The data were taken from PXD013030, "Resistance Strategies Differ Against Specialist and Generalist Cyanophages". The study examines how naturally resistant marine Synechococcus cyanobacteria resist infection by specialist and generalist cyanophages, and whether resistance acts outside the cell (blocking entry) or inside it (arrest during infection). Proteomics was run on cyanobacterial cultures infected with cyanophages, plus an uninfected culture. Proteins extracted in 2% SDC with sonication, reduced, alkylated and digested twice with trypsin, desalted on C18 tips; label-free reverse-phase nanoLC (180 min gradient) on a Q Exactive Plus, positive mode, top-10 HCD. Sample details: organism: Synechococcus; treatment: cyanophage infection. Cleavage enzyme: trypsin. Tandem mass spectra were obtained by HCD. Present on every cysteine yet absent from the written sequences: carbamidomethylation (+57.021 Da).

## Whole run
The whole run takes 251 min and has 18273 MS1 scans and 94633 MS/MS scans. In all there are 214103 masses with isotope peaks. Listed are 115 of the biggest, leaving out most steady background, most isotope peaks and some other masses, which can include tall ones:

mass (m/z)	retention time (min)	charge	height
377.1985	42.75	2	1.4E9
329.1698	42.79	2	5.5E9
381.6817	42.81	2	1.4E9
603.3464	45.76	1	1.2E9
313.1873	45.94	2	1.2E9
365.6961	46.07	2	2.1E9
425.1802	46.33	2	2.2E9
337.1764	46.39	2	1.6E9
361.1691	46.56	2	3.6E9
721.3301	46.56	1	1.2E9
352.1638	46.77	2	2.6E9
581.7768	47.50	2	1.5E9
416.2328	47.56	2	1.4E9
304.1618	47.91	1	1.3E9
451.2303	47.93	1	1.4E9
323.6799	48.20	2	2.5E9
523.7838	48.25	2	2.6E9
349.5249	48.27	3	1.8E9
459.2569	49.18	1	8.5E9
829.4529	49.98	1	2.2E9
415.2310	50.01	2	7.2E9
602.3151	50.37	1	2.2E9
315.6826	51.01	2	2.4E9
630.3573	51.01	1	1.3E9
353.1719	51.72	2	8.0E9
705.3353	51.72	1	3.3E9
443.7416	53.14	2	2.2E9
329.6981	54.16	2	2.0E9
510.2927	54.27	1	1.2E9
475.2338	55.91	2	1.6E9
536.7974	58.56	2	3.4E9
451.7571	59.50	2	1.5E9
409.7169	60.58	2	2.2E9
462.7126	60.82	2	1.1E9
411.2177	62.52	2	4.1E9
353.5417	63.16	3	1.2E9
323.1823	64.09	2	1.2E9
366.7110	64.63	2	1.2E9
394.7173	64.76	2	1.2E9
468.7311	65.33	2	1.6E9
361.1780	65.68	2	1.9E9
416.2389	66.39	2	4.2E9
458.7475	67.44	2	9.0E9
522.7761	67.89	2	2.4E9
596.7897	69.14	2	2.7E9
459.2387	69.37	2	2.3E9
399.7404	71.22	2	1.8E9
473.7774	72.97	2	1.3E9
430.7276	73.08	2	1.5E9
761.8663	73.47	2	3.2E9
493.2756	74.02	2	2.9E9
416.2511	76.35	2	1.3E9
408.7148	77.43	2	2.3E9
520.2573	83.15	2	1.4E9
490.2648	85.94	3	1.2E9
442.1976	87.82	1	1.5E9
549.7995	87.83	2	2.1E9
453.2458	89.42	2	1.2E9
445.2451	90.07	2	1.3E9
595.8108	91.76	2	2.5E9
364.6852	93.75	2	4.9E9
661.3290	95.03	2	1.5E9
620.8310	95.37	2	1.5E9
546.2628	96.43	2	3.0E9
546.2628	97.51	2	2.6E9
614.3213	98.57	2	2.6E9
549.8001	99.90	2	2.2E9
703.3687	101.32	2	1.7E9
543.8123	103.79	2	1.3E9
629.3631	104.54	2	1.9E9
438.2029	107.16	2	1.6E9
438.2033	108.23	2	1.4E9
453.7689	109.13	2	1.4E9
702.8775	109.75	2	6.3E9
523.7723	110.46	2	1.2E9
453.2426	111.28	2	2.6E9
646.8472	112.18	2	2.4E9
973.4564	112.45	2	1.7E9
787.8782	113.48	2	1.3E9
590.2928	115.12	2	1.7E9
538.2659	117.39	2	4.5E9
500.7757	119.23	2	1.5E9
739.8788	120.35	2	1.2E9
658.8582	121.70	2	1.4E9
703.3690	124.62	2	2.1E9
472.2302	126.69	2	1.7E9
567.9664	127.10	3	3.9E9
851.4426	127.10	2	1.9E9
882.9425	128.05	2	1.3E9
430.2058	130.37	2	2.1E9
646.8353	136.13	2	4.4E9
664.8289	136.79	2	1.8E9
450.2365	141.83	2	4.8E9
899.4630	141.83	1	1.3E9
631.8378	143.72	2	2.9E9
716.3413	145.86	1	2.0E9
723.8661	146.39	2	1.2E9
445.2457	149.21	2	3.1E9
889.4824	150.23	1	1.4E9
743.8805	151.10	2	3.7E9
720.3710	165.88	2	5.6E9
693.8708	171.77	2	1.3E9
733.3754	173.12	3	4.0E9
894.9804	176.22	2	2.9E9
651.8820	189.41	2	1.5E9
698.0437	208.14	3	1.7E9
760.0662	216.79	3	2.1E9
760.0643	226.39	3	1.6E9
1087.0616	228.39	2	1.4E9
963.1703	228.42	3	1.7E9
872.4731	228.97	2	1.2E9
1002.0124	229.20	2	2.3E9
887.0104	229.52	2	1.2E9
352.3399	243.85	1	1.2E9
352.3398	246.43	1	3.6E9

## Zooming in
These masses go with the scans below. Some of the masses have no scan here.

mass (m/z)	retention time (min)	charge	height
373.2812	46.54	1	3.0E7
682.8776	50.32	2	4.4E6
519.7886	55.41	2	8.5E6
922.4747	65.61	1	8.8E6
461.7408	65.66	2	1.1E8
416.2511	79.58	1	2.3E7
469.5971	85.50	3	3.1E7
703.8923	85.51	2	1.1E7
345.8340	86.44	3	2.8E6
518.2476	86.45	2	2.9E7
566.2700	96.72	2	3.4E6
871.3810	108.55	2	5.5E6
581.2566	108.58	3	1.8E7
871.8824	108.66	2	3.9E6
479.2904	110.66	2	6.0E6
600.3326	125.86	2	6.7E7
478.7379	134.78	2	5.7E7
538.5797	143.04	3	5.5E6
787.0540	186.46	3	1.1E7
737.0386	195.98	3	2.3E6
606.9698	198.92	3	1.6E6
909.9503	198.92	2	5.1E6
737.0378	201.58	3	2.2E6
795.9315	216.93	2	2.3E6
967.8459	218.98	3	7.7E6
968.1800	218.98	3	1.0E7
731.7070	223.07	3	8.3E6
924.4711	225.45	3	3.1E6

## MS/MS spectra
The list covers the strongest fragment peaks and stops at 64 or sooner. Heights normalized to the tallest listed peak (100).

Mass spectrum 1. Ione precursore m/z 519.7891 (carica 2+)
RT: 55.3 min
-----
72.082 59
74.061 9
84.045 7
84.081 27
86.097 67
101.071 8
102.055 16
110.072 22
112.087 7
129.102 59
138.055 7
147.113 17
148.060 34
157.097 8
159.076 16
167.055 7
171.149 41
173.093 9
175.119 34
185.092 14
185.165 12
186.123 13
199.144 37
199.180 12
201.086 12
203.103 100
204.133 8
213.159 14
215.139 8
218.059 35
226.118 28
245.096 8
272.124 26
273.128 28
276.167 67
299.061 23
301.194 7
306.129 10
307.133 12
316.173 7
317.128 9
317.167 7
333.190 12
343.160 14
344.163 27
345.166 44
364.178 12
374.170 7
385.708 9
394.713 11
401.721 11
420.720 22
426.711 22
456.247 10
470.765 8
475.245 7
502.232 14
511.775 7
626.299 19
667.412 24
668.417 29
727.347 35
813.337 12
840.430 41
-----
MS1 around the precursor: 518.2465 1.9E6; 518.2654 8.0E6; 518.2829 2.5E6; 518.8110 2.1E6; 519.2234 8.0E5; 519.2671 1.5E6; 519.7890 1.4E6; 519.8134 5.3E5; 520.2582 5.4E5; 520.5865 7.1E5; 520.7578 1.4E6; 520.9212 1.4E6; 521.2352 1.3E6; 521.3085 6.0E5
Peak annotations: 148.06 is y1 +E, 626.30 is y5, 727.35 is y6 +T, 364.18 is y6²⁺, 840.43 is y7 +L, 420.72 is y7²⁺, 199.14 is b2 +VV, 171.15 is a2, 72.08 is imm. V, 74.06 is imm. T, 84.05 is imm. E-H2O, 86.10 is imm. L/I, 101.07 is imm. Q, 102.06 is imm. E, 110.07 is imm. H, 112.09 is imm. R-NH3
Peptide call: VVLTGQHRE
Estimated confidence: 95%

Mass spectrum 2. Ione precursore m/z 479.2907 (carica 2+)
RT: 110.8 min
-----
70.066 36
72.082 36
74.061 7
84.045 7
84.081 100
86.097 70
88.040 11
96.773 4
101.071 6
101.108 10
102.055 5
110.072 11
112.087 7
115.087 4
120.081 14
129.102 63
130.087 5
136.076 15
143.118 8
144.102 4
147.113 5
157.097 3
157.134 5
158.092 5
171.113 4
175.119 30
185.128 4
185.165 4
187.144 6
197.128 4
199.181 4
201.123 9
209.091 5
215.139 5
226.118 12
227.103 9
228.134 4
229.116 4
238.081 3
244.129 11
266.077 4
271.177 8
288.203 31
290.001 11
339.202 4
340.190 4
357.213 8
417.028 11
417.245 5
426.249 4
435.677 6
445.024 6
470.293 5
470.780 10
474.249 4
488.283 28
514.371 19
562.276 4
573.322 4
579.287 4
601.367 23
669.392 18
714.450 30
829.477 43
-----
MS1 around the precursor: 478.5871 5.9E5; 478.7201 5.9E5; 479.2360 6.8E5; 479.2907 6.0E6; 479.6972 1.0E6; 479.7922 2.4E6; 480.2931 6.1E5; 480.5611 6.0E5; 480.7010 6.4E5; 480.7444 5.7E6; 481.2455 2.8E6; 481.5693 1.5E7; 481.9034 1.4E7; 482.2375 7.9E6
Peak annotations: 175.12 is y1 +R, 288.20 is y2 +L, 488.28 is y4 +EA, 601.37 is y5 +L, 714.45 is y6 +L, 829.48 is y7 +D, 244.13 is b2 +KD, 357.21 is b3 +L, 470.29 is b4 +L, 158.09 is y1-NH3, 271.18 is y2-NH3, 226.12 is b2-H2O, 227.10 is b2-NH3, 339.20 is b3-H2O, 340.19 is b3-NH3, 101.11 is a1, 470.78 is precursor-NH3²⁺, 157.13 is int. AL-CO, 185.13 is int. AL, 201.12 is int. DL-CO, 229.12 is int. DL, 84.05 is imm. E-H2O, 84.08 is imm. K-NH3, 86.10 is imm. L/I, 88.04 is imm. D, 102.06 is imm. E, 112.09 is imm. R-NH3
Peptide call: KDLLEALR
Estimated confidence: 99%

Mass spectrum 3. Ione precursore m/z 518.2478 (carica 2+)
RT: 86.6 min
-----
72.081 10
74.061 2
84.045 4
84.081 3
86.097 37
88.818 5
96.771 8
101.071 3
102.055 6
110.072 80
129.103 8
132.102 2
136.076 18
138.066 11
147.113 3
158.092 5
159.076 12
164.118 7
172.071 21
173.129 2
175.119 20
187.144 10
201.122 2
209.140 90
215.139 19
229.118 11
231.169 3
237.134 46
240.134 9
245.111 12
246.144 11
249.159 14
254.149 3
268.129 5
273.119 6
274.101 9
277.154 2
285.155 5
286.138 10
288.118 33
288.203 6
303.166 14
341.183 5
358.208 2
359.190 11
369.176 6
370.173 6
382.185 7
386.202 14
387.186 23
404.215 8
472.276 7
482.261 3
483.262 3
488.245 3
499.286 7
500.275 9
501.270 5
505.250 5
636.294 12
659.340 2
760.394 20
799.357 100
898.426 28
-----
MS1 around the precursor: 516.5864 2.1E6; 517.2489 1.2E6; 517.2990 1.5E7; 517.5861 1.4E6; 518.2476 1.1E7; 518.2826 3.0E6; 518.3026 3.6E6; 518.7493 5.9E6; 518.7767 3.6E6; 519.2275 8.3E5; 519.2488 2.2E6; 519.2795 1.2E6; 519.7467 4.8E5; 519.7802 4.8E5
Peak annotations: 175.12 is y1 +R, 288.20 is y2 +L, 505.25 is y4 +CG, 636.29 is y5 +M, 799.36 is y6 +Y, 898.43 is y7 +V, 237.13 is b2 +HV, 158.09 is y1-NH3, 382.19 is b3-H2O, 209.14 is a2, 72.08 is imm. V, 86.10 is imm. L/I, 110.07 is imm. H, 136.08 is imm. Y
Peptide call: HVYMCGLR
Estimated confidence: 99%

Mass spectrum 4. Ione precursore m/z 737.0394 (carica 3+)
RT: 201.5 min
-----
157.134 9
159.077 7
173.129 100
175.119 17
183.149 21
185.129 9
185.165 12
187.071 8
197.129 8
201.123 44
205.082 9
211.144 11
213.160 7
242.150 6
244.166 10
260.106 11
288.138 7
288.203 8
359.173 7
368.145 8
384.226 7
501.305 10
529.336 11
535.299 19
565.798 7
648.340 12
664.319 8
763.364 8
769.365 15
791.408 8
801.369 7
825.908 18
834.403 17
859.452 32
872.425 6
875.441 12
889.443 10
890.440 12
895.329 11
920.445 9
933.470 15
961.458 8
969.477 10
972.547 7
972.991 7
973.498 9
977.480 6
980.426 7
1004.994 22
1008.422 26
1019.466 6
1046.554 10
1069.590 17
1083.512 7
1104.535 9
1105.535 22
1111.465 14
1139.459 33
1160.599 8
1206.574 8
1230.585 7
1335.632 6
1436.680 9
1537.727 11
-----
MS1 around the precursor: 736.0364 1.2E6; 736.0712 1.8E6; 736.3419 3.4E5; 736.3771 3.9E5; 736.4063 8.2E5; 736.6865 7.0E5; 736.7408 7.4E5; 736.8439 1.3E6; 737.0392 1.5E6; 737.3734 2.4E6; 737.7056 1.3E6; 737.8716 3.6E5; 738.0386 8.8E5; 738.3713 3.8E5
Peak annotations: 501.31 is y4, 648.34 is y5 +M(ox), 763.36 is y6 +D, 834.40 is y7 +A, 933.47 is y8 +V, 1046.55 is y9 +I, 1206.57 is y10 +C, 1335.63 is y11 +E, 1436.68 is y12 +T, 1537.73 is y13 +T, 769.37 is y13²⁺, 825.91 is y14²⁺ +L, 875.44 is y15²⁺ +V, 969.48 is y17²⁺ +GM, 1004.99 is y18²⁺ +A, 201.12 is b2 +SI, 242.15 is y4-H2O²⁺, 972.99 is y18-CH4SO²⁺, 173.13 is a2, 244.17 is a3, 157.13 is int. IA-CO, 159.08 is int. AD-CO, 185.13 is int. IA, 185.17 is int. VL-CO, 187.07 is int. AD, 213.16 is int. VL, 260.11 is int. AGM, 288.14 is int. GMV, 359.17 is int. AGMV, 973.50 is y18-CH4SO²⁺+i
Peptide call: SIAGMVLTTECIVADM(ox)PEKK
Estimated confidence: 99%

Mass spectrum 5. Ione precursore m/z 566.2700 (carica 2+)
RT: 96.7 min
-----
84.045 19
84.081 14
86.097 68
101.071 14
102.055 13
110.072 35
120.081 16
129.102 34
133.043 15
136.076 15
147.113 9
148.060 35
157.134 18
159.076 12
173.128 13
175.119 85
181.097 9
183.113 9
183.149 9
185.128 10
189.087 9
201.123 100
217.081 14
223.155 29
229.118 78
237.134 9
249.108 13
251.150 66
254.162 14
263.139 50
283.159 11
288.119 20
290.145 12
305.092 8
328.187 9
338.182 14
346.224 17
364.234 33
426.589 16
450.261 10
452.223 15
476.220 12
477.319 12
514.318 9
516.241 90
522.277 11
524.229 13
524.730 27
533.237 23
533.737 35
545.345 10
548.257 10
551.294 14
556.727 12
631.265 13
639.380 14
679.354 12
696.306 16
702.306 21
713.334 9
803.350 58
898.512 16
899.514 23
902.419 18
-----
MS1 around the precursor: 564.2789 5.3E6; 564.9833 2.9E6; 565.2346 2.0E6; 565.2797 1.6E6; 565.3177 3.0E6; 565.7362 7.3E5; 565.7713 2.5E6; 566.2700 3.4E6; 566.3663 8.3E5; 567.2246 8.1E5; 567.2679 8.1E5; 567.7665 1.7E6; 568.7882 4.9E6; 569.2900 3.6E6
Peak annotations: 175.12 is y1 +R, 290.15 is y2 +D, 516.24 is y4 +PE, 631.27 is y5 +D, 702.31 is y6 +A, 803.35 is y7 +T, 902.42 is y8 +V, 229.12 is b2 +DL, 328.19 is b3 +V, 201.12 is a2, 288.12 is int. TAD, 84.05 is imm. E-H2O, 86.10 is imm. L/I, 102.06 is imm. E
Peptide call: DLVTADPEDR as its M+1 isotope
Estimated confidence: 99%

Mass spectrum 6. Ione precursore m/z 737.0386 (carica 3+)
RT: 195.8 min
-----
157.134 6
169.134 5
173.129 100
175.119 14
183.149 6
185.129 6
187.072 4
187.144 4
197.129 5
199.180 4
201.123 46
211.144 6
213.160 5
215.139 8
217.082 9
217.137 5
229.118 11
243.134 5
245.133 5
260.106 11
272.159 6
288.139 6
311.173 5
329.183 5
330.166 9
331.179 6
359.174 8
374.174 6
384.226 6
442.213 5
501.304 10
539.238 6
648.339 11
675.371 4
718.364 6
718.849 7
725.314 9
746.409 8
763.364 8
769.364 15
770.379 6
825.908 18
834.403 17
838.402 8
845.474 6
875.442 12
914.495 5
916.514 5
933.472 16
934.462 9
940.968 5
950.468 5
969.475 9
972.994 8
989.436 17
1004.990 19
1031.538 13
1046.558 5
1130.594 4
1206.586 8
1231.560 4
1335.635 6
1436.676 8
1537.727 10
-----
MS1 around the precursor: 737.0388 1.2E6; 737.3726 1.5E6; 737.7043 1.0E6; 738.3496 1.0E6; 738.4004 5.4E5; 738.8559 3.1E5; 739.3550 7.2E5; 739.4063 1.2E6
Same precursor as scan 4, but 6 min earlier. Shared peaks include that scan's y11, y12, y13, y13²⁺, y14²⁺, y15²⁺, y17²⁺ and y18²⁺.
Peak annotations: 501.30 is y4, 648.34 is y5 +M(ox), 763.36 is y6 +D, 834.40 is y7 +A, 933.47 is y8 +V, 1046.56 is y9 +I, 1206.59 is y10 +C, 1335.64 is y11 +E, 1436.68 is y12 +T, 718.85 is y12²⁺, 1537.73 is y13 +T, 769.36 is y13²⁺, 825.91 is y14²⁺ +L, 875.44 is y15²⁺ +V, 940.97 is y16²⁺ +M, 969.48 is y17²⁺ +G, 1004.99 is y18²⁺ +A, 201.12 is b2 +SI, 272.16 is b3 +A, 329.18 is b4 +G, 972.99 is y18-CH4SO²⁺, 311.17 is b4-H2O, 442.21 is b5-H2O, 173.13 is a2, 157.13 is int. IA-CO, 185.13 is int. IA, 187.07 is int. AD, 187.14 is int. LT-CO, 197.13 is int. LT-H2O, 213.16 is int. VL, 215.14 is int. LT, 260.11 is int. AGM, 288.14 is int. GMV, 359.17 is int. AGMV
Peptide call: SIAGMVLTTECIVADM(ox)PEKK
Estimated confidence: 99%

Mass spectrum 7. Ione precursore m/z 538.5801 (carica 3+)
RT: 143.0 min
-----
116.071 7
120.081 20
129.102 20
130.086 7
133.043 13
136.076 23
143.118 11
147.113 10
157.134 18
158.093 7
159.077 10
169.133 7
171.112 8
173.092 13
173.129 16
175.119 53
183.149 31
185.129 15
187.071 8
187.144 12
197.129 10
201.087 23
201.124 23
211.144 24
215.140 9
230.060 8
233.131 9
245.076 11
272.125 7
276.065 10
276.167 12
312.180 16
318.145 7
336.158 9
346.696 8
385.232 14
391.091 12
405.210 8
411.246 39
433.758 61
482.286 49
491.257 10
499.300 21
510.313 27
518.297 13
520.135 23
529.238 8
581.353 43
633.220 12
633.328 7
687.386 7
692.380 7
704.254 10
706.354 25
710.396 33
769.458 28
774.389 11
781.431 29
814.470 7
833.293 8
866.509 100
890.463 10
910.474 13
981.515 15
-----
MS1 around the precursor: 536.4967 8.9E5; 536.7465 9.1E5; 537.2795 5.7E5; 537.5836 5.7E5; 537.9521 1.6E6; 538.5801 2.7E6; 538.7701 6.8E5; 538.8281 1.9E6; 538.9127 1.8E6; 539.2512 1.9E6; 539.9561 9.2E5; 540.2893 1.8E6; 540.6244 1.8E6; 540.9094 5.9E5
Peak annotations: 175.12 is y1 +R, 312.18 is y2 +H, 411.25 is y3 +V, 510.31 is y4 +V, 581.35 is y5 +A, 710.40 is y6 +E, 781.43 is y7 +A, 910.47 is y8 +E, 981.52 is y9 +A, 491.26 is y9²⁺, 276.07 is b2 +CD, 391.09 is b3 +D, 520.14 is b4 +E, 633.22 is b5 +I, 704.25 is b6 +A, 833.29 is b7 +E, 158.09 is y1-NH3, 692.38 is y6-H2O, 346.70 is y6-H2O²⁺, 133.04 is a1, 272.13 is int. AEA
Peptide call: CDDEIAEAEAVVHR
Estimated confidence: 99%

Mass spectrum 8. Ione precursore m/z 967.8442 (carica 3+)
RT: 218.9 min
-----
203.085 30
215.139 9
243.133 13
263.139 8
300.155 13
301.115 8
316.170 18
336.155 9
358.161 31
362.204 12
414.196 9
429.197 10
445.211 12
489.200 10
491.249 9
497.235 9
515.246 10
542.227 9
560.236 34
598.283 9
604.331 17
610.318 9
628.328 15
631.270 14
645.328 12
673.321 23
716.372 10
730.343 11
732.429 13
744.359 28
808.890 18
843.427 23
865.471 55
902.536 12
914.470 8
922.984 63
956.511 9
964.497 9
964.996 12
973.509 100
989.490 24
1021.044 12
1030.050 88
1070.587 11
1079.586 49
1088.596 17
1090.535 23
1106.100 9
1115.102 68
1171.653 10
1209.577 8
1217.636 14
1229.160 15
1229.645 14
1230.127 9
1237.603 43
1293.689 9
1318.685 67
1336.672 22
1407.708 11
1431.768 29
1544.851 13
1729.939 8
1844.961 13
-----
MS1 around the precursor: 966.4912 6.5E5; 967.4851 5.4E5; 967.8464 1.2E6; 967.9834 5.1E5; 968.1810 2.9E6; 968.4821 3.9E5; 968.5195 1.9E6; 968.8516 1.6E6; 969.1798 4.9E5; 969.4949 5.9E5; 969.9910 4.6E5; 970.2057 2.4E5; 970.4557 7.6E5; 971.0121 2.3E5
Peak annotations: 362.20 is y3 +NTK, 491.25 is y4 +E, 604.33 is y5 +L, 732.43 is y6 +K, 902.54 is y8 +GL, 1088.60 is y10 +DA, 1217.64 is y11 +E, 1318.69 is y12 +T, 1431.77 is y13 +I, 1544.85 is y14 +L, 1729.94 is y16 +GQ, 865.47 is y16²⁺, 1844.96 is y17 +N(deam), 922.98 is y17²⁺, 973.51 is y18²⁺ +T, 1030.05 is y19²⁺ +L, 1079.59 is y20²⁺ +V, 1115.10 is y21²⁺ +A, 1171.65 is y22²⁺ +I, 1229.16 is y23²⁺ +D, 1293.69 is y24²⁺ +E, 203.09 is b2 +AM, 316.17 is b3 +L, 445.21 is b4 +E, 560.24 is b5 +D, 673.32 is b6 +I, 744.36 is b7 +A, 843.43 is b8 +V, 956.51 is b9 +L, 1070.59 is y10-H2O, 914.47 is y17-NH3²⁺, 964.50 is y18-H2O²⁺, 965.00 is y18-NH3²⁺, 1021.04 is y19-H2O²⁺, 1106.10 is y21-H2O²⁺, 542.23 is b5-H2O, 645.33 is a6, 215.14 is int. LT, 243.13 is int. LE, 300.16 is int. DIA, 301.12 is int. N(deam)GQ, 358.16 is int. LED, 414.20 is int. N(deam)GQL, 429.20 is int. EDIA, 489.20 is int. MLED
Peptide call: AMLEDIAVLTN(deam)GQLITEDAGLKLENTK
Estimated confidence: 99%

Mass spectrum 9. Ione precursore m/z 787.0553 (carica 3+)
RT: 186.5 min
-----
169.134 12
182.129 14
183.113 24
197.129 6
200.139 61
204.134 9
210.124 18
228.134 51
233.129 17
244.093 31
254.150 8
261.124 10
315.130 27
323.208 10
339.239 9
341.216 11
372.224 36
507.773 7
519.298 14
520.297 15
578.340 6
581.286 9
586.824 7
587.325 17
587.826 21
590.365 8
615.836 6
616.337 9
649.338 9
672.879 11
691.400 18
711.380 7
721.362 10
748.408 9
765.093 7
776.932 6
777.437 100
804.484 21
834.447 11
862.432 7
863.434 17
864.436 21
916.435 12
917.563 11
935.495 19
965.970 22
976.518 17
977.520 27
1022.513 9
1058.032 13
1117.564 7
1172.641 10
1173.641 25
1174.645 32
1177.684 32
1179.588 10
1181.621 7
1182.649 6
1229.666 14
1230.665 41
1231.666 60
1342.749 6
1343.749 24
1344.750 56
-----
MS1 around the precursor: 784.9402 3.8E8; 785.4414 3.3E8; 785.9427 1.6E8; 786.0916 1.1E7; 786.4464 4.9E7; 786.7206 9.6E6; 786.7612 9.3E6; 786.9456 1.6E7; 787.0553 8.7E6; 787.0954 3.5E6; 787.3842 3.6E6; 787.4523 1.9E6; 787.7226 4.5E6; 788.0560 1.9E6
Peak annotations: 916.44 is y16²⁺, 965.97 is y17²⁺ +V, 1022.51 is y18²⁺ +I, 1058.03 is y19²⁺ +A
Peptide call: DEAIVCNIGHFDNEIDVASLK
Estimated confidence: 60%

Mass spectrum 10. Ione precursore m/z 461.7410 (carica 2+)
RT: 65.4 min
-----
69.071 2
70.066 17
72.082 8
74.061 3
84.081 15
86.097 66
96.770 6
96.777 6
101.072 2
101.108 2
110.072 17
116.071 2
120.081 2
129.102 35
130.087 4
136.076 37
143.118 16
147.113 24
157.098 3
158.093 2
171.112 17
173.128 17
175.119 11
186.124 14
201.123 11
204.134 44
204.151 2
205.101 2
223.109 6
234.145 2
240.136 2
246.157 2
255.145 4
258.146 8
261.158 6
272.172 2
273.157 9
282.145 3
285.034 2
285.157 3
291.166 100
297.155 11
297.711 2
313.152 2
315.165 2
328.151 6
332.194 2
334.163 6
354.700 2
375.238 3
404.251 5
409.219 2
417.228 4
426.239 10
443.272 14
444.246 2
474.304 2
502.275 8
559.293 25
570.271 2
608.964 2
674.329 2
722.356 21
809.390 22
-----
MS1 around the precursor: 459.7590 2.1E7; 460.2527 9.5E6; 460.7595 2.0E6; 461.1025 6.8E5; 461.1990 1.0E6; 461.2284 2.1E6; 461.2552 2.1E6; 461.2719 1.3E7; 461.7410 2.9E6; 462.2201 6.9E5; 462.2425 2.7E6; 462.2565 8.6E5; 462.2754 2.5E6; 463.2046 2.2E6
Peak annotations: 175.12 is y1 +R, 246.16 is y2 +A, 502.28 is y5 +GAQ, 559.29 is y6 +G, 722.36 is y7 +Y, 809.39 is y8 +S, 201.12 is b2 +IS, 158.09 is y1-NH3, 173.13 is a2, 86.10 is imm. L/I, 101.07 is imm. Q, 136.08 is imm. Y
Peptide call: ISYGGAQAR
Estimated confidence: 85%

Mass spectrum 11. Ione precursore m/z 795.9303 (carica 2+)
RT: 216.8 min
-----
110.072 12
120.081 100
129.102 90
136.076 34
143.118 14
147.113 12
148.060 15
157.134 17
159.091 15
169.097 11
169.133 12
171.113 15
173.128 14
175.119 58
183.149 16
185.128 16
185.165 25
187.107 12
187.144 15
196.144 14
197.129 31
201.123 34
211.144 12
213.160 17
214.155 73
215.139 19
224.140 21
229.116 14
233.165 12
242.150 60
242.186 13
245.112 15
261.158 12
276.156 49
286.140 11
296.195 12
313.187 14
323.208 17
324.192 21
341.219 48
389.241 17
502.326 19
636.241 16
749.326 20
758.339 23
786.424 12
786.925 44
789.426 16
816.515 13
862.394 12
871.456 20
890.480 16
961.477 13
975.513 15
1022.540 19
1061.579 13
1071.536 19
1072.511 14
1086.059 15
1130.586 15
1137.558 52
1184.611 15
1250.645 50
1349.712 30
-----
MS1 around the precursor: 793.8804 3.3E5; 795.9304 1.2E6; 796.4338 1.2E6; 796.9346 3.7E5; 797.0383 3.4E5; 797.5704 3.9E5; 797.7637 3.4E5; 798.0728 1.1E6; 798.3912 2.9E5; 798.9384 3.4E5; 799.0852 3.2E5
Peak annotations: 148.06 is y1 +E, 276.16 is y2 +K, 389.24 is y3 +L, 502.33 is y4 +L, 1022.54 is y8, 1137.56 is y9 +D, 1250.65 is y10 +I, 1349.71 is y11 +V, 242.15 is b2 +QL, 341.22 is b3 +V, 224.14 is b2-H2O, 323.21 is b3-H2O, 324.19 is b3-NH3, 1071.54 is b9-H2O, 1072.51 is b9-NH3, 1184.61 is b10-H2O, 214.16 is a2, 786.93 is precursor-H2O²⁺, 185.17 is int. LV-CO, 201.12 is int. ID-CO, 213.16 is int. LV, 229.12 is int. ID, 242.19 is int. LK, 120.08 is imm. F
Peptide call: QLVIDCFNVLLKE
Estimated confidence: 99%

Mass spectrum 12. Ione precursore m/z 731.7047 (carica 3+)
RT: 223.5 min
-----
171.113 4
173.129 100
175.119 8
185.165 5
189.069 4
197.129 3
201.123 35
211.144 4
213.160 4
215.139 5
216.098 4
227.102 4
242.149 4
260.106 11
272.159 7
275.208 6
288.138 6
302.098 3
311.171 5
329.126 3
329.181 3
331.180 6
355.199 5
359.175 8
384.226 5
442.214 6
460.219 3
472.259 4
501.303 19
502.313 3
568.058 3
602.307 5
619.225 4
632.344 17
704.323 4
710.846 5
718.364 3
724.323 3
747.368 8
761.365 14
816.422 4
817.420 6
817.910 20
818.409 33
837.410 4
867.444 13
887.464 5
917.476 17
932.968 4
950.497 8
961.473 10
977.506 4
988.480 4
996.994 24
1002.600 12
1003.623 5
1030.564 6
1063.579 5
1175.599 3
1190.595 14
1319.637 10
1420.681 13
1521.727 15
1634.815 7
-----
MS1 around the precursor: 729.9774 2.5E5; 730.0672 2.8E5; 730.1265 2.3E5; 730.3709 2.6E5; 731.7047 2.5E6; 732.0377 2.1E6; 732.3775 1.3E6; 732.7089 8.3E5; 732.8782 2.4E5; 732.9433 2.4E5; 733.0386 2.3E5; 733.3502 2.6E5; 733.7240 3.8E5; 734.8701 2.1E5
Compared with scan 6, the neutral mass is about 16.00 Da lighter. The peaks in common include that scan's b2, b3, b4 and y4. Moved by the same mass: that scan's y5 to 632.34, y6 to 747.37, y7 to 818.41, y8 to 917.48, y9 to 1030.56.
Peak annotations: 275.21 is y2 +KK, 501.30 is y4 +PE, 632.34 is y5 +M, 747.37 is y6 +D, 818.41 is y7 +A, 917.48 is y8 +V, 1030.56 is y9 +I, 1190.60 is y10 +C, 1319.64 is y11 +E, 1420.68 is y12 +T, 710.85 is y12²⁺, 1521.73 is y13 +T, 761.37 is y13²⁺, 1634.82 is y14 +L, 817.91 is y14²⁺, 867.44 is y15²⁺ +V, 932.97 is y16²⁺ +M, 961.47 is y17²⁺ +G, 996.99 is y18²⁺ +A, 201.12 is b2 +SI, 272.16 is b3 +A, 329.18 is b4 +G, 460.22 is b5 +M, 242.15 is y4-H2O²⁺, 988.48 is y18-NH3²⁺, 311.17 is b4-H2O, 442.21 is b5-H2O, 173.13 is a2, 171.11 is int. VA, 185.17 is int. VL-CO, 189.07 is int. GM, 197.13 is int. LT-H2O, 213.16 is int. VL, 215.14 is int. LT, 227.10 is int. PE, 260.11 is int. AGM, 288.14 is int. GMV, 355.20 is int. PEK, 359.18 is int. AGMV
Peptide call: SIAGMVLTTECIVADMPEKK
Estimated confidence: 99%

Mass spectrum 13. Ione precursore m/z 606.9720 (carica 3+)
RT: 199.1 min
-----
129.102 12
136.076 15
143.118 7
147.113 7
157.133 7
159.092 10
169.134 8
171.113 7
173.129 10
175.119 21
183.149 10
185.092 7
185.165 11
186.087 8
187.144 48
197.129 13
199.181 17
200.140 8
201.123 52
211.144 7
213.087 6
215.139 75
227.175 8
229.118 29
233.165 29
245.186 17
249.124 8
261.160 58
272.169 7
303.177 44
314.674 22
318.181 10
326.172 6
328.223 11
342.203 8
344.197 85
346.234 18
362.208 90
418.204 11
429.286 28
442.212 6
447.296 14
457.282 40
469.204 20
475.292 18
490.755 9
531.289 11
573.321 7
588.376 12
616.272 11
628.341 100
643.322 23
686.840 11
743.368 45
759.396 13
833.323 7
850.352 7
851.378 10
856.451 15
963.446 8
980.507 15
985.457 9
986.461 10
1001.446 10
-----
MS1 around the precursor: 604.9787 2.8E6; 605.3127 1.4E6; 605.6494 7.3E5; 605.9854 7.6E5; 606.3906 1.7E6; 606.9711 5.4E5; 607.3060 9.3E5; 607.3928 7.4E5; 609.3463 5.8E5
Peak annotations: 175.12 is y1 +R, 303.18 is y2 +Q, 418.20 is y3 +D, 531.29 is y4 +L, 628.34 is y5 +P, 314.67 is y5²⁺, 743.37 is y6 +D, 856.45 is y7 +I, 850.35 is b8, 963.45 is b9 +L, 213.09 is b2-H2O, 469.20 is b5-H2O, 616.27 is b6-H2O, 326.17 is int. IDP, 342.20 is int. LID
Peptide call: ETANAFSELIDPLDQR
Estimated confidence: 90%

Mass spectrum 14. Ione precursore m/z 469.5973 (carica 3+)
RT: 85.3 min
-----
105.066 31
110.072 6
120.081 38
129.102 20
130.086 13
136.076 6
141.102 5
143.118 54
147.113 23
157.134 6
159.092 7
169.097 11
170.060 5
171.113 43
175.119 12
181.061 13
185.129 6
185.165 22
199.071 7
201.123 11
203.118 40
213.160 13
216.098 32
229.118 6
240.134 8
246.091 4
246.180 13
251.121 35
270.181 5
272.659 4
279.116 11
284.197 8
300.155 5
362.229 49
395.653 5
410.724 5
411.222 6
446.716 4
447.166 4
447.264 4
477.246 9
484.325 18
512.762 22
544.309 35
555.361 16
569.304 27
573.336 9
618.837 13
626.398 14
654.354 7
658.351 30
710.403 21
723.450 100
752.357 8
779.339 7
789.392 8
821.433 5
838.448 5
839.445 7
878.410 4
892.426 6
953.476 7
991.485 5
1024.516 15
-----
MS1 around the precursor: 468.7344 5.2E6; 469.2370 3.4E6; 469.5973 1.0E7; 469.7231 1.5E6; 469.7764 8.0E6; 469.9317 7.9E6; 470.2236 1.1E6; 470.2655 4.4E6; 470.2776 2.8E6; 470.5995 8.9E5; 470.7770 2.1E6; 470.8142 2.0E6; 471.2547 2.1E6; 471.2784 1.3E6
Peak annotations: 147.11 is y1 +K, 246.18 is y2 +V, 573.34 is y5 +NNV, 838.45 is y7 +QH, 953.48 is y8 +D, 477.25 is y8²⁺, 1024.52 is y9 +A, 512.76 is y9²⁺, 569.30 is y10²⁺ +L, 618.84 is y11²⁺ +V, 654.35 is y12²⁺ +A, 171.11 is b2 +VA, 270.18 is b3 +V, 129.10 is y1-H2O, 130.09 is y1-NH3, 821.43 is y7-NH3, 411.22 is y7-NH3²⁺, 143.12 is a2, 284.20 is int. AVL, 300.16 is int. LAD, 110.07 is imm. H
Peptide call: VAVLADQHNNVVK
Estimated confidence: 99%

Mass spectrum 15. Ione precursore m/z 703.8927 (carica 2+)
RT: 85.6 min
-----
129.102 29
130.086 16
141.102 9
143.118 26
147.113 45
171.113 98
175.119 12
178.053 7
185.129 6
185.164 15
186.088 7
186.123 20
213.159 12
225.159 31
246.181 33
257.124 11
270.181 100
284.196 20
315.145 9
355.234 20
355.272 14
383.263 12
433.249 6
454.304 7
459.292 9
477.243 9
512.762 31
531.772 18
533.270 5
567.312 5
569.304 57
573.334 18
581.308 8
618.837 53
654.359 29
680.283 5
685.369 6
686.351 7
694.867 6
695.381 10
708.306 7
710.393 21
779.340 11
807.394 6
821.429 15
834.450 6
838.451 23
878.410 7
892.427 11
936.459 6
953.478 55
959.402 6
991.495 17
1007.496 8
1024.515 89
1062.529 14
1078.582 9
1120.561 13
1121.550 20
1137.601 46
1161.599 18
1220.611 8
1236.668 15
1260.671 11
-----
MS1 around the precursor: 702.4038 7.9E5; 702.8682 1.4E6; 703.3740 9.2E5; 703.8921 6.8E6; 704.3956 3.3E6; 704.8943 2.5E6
The same neutral mass as scan 14, in a different charge state and at about the same time. The peaks in common include scan 14's y7, y8, y8²⁺, y9, y9²⁺, y10²⁺, y11²⁺ and y12²⁺.
Peak annotations: 147.11 is y1 +K, 246.18 is y2 +V, 459.29 is y4 +NV, 573.33 is y5 +N, 710.39 is y6 +H, 838.45 is y7 +Q, 953.48 is y8 +D, 477.24 is y8²⁺, 1024.52 is y9 +A, 512.76 is y9²⁺, 1137.60 is y10 +L, 569.30 is y10²⁺, 1236.67 is y11 +V, 618.84 is y11²⁺, 654.36 is y12²⁺ +A, 171.11 is b2 +VA, 270.18 is b3 +V, 383.26 is b4 +L, 454.30 is b5 +A, 834.45 is b8 +DQH, 1062.53 is b10 +NN, 531.77 is b10²⁺, 1161.60 is b11 +V, 581.31 is b11²⁺, 1260.67 is b12 +V, 129.10 is y1-H2O, 130.09 is y1-NH3, 821.43 is y7-NH3, 936.46 is y8-NH3, 1007.50 is y9-NH3, 143.12 is a2, 355.27 is a4, 695.38 is precursor-NH3²⁺, 185.13 is int. LA, 185.16 is int. VL-CO, 213.16 is int. VL, 284.20 is int. AVL, 355.23 is int. AVLA
Peptide call: VAVLADQHNNVVK
Estimated confidence: 99%

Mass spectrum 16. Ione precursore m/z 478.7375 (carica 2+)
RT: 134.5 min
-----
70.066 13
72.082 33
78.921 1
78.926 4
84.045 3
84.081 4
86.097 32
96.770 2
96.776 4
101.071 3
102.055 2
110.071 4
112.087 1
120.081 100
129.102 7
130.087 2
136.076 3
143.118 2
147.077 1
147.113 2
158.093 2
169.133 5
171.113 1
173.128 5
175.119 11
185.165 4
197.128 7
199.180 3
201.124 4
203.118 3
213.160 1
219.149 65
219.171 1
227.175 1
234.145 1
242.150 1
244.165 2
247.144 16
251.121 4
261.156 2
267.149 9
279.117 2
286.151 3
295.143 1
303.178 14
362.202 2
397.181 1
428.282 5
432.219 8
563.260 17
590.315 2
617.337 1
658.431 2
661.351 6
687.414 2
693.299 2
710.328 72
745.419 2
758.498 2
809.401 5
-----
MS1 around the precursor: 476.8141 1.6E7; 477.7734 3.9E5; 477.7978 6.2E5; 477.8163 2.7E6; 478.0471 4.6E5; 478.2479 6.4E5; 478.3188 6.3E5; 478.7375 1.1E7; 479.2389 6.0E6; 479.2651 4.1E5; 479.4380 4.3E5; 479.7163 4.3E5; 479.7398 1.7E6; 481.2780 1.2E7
Peak annotations: 175.12 is y1 +R, 303.18 is y2 +Q, 432.22 is y3 +E, 563.26 is y4 +M, 710.33 is y5 +F, 809.40 is y6 +V, 247.14 is b2 +FV, 158.09 is y1-NH3, 286.15 is y2-NH3, 693.30 is y5-NH3, 219.15 is a2, 251.12 is int. FM-CO, 279.12 is int. FM, 72.08 is imm. V, 84.05 is imm. E-H2O, 101.07 is imm. Q, 102.06 is imm. E, 112.09 is imm. R-NH3, 120.08 is imm. F
Peptide call: FVFMEQR
Estimated confidence: 99%

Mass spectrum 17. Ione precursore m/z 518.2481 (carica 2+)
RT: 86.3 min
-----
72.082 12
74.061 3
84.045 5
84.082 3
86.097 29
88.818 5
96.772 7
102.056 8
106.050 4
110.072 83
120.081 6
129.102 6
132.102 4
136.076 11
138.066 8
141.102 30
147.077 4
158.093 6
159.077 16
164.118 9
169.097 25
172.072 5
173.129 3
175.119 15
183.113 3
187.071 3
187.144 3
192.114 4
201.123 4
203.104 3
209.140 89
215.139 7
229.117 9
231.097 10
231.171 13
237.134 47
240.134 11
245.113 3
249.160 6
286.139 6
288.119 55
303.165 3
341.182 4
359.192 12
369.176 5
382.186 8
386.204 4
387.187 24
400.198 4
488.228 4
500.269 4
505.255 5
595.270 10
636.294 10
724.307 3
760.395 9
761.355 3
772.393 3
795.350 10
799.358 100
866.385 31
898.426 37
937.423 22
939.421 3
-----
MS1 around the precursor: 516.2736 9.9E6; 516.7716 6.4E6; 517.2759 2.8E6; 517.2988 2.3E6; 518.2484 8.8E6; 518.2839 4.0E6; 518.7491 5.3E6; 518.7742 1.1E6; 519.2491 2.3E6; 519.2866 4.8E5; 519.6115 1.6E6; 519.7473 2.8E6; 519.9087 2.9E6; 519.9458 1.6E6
The same precursor as scan 3 and at about the same time. Shared peaks include that scan's b2, y1, y4, y5, y6 and y7.
Peak annotations: 175.12 is y1 +R, 505.26 is y4 +CGL, 636.29 is y5 +M, 799.36 is y6 +Y, 898.43 is y7 +V, 237.13 is b2 +HV, 400.20 is b3 +Y, 158.09 is y1-NH3, 488.23 is y4-NH3, 382.19 is b3-H2O, 209.14 is a2, 72.08 is imm. V, 86.10 is imm. L/I, 110.07 is imm. H, 136.08 is imm. Y
Peptide call: HVYMCGLR
Estimated confidence: 99%

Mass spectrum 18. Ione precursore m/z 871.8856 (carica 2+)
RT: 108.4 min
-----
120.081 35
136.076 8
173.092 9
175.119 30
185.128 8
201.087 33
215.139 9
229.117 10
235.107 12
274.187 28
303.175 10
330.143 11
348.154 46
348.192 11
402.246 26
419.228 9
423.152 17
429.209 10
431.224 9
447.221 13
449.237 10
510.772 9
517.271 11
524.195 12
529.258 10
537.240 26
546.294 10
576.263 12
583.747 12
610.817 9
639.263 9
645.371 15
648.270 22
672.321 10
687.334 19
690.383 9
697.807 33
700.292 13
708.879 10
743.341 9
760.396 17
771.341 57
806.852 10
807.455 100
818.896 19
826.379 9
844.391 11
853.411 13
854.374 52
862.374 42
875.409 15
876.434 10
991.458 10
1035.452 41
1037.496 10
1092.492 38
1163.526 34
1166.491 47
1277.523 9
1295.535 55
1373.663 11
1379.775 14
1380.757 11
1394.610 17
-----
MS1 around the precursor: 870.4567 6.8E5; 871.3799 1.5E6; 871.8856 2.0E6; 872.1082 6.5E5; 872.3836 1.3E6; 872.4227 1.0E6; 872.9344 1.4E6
Peak annotations: 175.12 is y1 +R, 303.18 is y2 +Q, 402.25 is y3 +V, 517.27 is y4 +D, 645.37 is y5 +K, 760.40 is y6 +D, 875.41 is y7 +D, 1035.45 is y8 +C, 1166.49 is y9 +M, 583.75 is y9²⁺, 1295.54 is y10 +E, 648.27 is y10²⁺, 1394.61 is y11 +V, 697.81 is y11²⁺, 771.34 is y12²⁺ +F, 806.85 is y13²⁺ +A, 201.09 is b2 +EA, 348.15 is b3 +F, 447.22 is b4 +V, 576.26 is b5 +E, 1277.52 is y10-H2O, 639.26 is y10-H2O²⁺, 330.14 is b3-H2O, 429.21 is b4-H2O, 173.09 is a2, 419.23 is a4, 862.37 is precursor-H2O²⁺, 229.12 is int. VE, 120.08 is imm. F
Peptide call: EAFVEMCDDKDVQR as its M+1 isotope
Estimated confidence: 99%

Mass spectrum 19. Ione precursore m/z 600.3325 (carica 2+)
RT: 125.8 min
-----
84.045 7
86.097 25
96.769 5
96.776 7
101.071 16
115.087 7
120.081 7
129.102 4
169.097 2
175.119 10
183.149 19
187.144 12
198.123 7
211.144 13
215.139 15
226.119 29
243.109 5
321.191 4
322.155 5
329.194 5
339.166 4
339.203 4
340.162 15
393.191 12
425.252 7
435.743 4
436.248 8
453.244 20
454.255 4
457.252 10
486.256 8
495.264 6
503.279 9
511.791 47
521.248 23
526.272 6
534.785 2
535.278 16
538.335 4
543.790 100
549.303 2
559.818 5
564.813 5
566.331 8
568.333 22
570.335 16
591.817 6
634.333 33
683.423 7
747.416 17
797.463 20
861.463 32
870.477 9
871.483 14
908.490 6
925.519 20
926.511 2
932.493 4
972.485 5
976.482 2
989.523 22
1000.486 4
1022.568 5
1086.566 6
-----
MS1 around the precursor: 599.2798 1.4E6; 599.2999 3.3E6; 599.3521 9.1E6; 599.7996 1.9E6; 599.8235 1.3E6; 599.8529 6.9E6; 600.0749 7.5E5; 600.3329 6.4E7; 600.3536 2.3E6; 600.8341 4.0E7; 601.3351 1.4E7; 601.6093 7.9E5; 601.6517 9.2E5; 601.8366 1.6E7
Peak annotations: none made
Peptide call: no reliable match

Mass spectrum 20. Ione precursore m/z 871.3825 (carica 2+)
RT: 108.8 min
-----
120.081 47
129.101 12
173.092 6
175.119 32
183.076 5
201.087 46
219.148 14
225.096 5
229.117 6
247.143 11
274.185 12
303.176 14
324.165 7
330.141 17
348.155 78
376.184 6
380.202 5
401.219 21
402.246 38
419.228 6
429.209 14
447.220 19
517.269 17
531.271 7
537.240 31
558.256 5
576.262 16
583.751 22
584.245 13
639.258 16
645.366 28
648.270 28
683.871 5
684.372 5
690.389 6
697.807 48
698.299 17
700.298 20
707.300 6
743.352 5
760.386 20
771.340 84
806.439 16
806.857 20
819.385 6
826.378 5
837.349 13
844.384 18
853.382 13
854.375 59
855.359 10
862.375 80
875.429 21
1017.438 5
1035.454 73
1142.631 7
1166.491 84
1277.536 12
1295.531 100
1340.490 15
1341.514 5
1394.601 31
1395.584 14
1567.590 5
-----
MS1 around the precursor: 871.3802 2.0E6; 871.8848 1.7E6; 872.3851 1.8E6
Peak annotations: 175.12 is y1 +R, 303.18 is y2 +Q, 402.25 is y3 +V, 517.27 is y4 +D, 645.37 is y5 +K, 760.39 is y6 +D, 875.43 is y7 +D, 1035.45 is y8 +C, 1166.49 is y9 +M, 583.75 is y9²⁺, 1295.53 is y10 +E, 648.27 is y10²⁺, 1394.60 is y11 +V, 697.81 is y11²⁺, 771.34 is y12²⁺ +F, 806.86 is y13²⁺ +A, 201.09 is b2 +EA, 348.16 is b3 +F, 447.22 is b4 +V, 576.26 is b5 +E, 707.30 is b6 +M, 1340.49 is b11, 1017.44 is y8-H2O, 1277.54 is y10-H2O, 639.26 is y10-H2O²⁺, 183.08 is b2-H2O, 330.14 is b3-H2O, 429.21 is b4-H2O, 558.26 is b5-H2O, 173.09 is a2, 419.23 is a4, 862.38 is precursor-H2O²⁺, 219.15 is int. FV-CO, 229.12 is int. VE, 247.14 is int. FV, 376.18 is int. FVE, 120.08 is imm. F
Peptide call: EAFVEMCDDKDVQR
Estimated confidence: 99%

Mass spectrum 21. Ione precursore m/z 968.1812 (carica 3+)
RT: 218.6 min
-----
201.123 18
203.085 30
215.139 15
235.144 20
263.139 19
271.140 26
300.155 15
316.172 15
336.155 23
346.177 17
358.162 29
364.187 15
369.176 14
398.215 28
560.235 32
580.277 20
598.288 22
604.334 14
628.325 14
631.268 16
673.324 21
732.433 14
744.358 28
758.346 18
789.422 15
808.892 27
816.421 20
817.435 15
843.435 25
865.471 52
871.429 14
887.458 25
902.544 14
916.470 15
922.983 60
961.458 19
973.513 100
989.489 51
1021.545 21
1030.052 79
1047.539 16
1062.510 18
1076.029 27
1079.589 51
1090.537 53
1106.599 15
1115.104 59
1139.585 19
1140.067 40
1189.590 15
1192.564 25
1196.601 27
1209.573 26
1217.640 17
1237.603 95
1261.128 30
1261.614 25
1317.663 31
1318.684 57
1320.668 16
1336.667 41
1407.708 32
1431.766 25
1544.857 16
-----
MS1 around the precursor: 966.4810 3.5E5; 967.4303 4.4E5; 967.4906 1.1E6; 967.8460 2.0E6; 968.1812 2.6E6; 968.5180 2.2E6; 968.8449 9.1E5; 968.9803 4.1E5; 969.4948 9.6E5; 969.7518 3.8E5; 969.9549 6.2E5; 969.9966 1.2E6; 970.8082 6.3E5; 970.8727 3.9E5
Peak annotations: 604.33 is y5, 732.43 is y6 +K, 902.54 is y8 +GL, 1217.64 is y11 +EDA, 1318.68 is y12 +T, 1431.77 is y13 +I, 1544.86 is y14 +L, 865.47 is y16²⁺ +GQ, 922.98 is y17²⁺ +N(deam), 973.51 is y18²⁺ +T, 1030.05 is y19²⁺ +L, 1079.59 is y20²⁺ +V, 1115.10 is y21²⁺ +A, 203.09 is b2 +AM, 316.17 is b3 +L, 560.24 is b5 +ED, 673.32 is b6 +I, 744.36 is b7 +A, 843.44 is b8 +V, 1021.55 is y19-NH3²⁺, 1106.60 is y21-NH3²⁺, 215.14 is int. LT, 300.16 is int. DIA, 358.16 is int. LED
Peptide call: AMLEDIAVLTN(deam)GQLITEDAGLKLENTK as its M+1 isotope
Estimated confidence: 90%

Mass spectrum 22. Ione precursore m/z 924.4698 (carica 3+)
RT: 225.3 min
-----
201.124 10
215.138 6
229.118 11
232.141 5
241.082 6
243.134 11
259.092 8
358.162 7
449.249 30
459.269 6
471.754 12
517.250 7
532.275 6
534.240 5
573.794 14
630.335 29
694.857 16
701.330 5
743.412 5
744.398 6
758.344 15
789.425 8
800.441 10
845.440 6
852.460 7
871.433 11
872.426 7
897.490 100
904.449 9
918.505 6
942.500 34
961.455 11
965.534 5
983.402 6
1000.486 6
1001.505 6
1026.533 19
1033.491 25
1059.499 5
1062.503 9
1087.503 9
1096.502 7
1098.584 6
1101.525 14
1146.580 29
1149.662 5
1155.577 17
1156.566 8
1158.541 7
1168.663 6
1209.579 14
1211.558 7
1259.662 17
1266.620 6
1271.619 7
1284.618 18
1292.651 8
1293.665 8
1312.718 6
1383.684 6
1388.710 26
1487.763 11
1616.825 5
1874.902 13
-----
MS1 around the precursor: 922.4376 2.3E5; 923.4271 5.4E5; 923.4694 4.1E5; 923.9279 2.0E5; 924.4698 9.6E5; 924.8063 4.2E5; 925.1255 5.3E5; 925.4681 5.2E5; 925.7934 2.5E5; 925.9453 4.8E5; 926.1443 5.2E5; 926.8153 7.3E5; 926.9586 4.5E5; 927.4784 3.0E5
Peak annotations: 232.14 is y2 +GR, 459.27 is y5 +GGL, 630.34 is y7 +GN, 743.41 is y8 +L, 800.44 is y9 +G, 897.49 is y10 +P, 449.25 is y10²⁺, 1026.53 is y11 +E, 1155.58 is y12 +E, 1284.62 is y13 +E, 1383.68 is y14 +V, 1266.62 is y13-H2O, 358.16 is int. DIE
Peptide call: QFGINDIEEILDVEEEPGLGNGGLGR as its M+1 isotope
Estimated confidence: 60%
Alternative assignments: Q(deam)FGINDIEEILDVEEEPGLGNGGLGR (20%); QFGIN(deam)DIEEILDVEEEPGLGNGGLGR (5%)

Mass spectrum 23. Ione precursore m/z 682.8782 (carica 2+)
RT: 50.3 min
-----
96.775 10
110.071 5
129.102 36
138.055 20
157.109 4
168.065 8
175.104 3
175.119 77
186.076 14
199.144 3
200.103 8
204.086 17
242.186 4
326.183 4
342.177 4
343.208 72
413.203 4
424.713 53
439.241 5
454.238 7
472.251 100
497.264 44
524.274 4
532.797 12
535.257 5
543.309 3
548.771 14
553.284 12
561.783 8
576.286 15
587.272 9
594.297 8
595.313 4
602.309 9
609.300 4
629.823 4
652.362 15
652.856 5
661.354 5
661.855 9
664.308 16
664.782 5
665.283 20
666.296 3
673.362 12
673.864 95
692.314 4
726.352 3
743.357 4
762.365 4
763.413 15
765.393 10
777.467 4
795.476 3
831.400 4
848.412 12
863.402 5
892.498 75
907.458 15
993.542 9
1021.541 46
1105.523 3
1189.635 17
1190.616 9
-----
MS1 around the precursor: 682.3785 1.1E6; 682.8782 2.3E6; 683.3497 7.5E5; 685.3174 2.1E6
Peak annotations: 175.12 is y1 +R, 343.21 is y3 +PA, 472.25 is y4 +E, 587.27 is y5 +D, 497.26 is y8²⁺ +LHR, 561.78 is y9²⁺ +E, 242.19 is b2 +LK, 777.47 is b6, 892.50 is b7 +D, 1021.54 is b8 +E, 1189.64 is b10 +PA, 595.31 is b10²⁺, 157.11 is y1-H2O, 326.18 is y3-NH3, 454.24 is y4-H2O, 726.35 is y6-NH3, 863.40 is y7-NH3, 993.54 is a8, 673.36 is precursor-H2O²⁺, 673.86 is precursor-NH3²⁺, 110.07 is imm. H
Peptide call: LKELHRDEPAR as its M+1 isotope
Estimated confidence: 99%

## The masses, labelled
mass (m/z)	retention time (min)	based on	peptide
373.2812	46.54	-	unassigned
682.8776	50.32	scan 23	LKELHRDEPAR as its M+1 isotope
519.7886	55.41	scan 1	VVLTGQHRE
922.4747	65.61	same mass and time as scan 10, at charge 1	ISYGGAQAR
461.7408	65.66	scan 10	ISYGGAQAR
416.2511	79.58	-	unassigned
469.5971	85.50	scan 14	VAVLADQHNNVVK
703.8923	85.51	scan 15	VAVLADQHNNVVK
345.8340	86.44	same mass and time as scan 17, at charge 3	HVYMCGLR
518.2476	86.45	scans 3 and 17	HVYMCGLR
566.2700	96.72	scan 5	DLVTADPEDR as its M+1 isotope
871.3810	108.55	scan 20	EAFVEMCDDKDVQR
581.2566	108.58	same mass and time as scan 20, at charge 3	EAFVEMCDDKDVQR
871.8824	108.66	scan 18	EAFVEMCDDKDVQR as its M+1 isotope
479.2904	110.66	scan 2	KDLLEALR
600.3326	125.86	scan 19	unassigned
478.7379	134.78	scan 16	FVFMEQR
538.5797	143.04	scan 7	CDDEIAEAEAVVHR
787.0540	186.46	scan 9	DEAIVCNIGHFDNEIDVASLK (uncertain)
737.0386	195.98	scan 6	SIAGMVLTTECIVADM(ox)PEKK
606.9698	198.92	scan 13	ETANAFSELIDPLDQR
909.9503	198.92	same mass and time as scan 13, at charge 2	ETANAFSELIDPLDQR
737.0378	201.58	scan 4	SIAGMVLTTECIVADM(ox)PEKK
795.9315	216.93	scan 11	QLVIDCFNVLLKE
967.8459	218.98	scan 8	AMLEDIAVLTN(deam)GQLITEDAGLKLENTK
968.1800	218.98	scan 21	AMLEDIAVLTN(deam)GQLITEDAGLKLENTK as its M+1 isotope
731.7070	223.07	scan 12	SIAGMVLTTECIVADMPEKK
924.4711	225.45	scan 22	QFGINDIEEILDVEEEPGLGNGGLGR as its M+1 isotope (uncertain)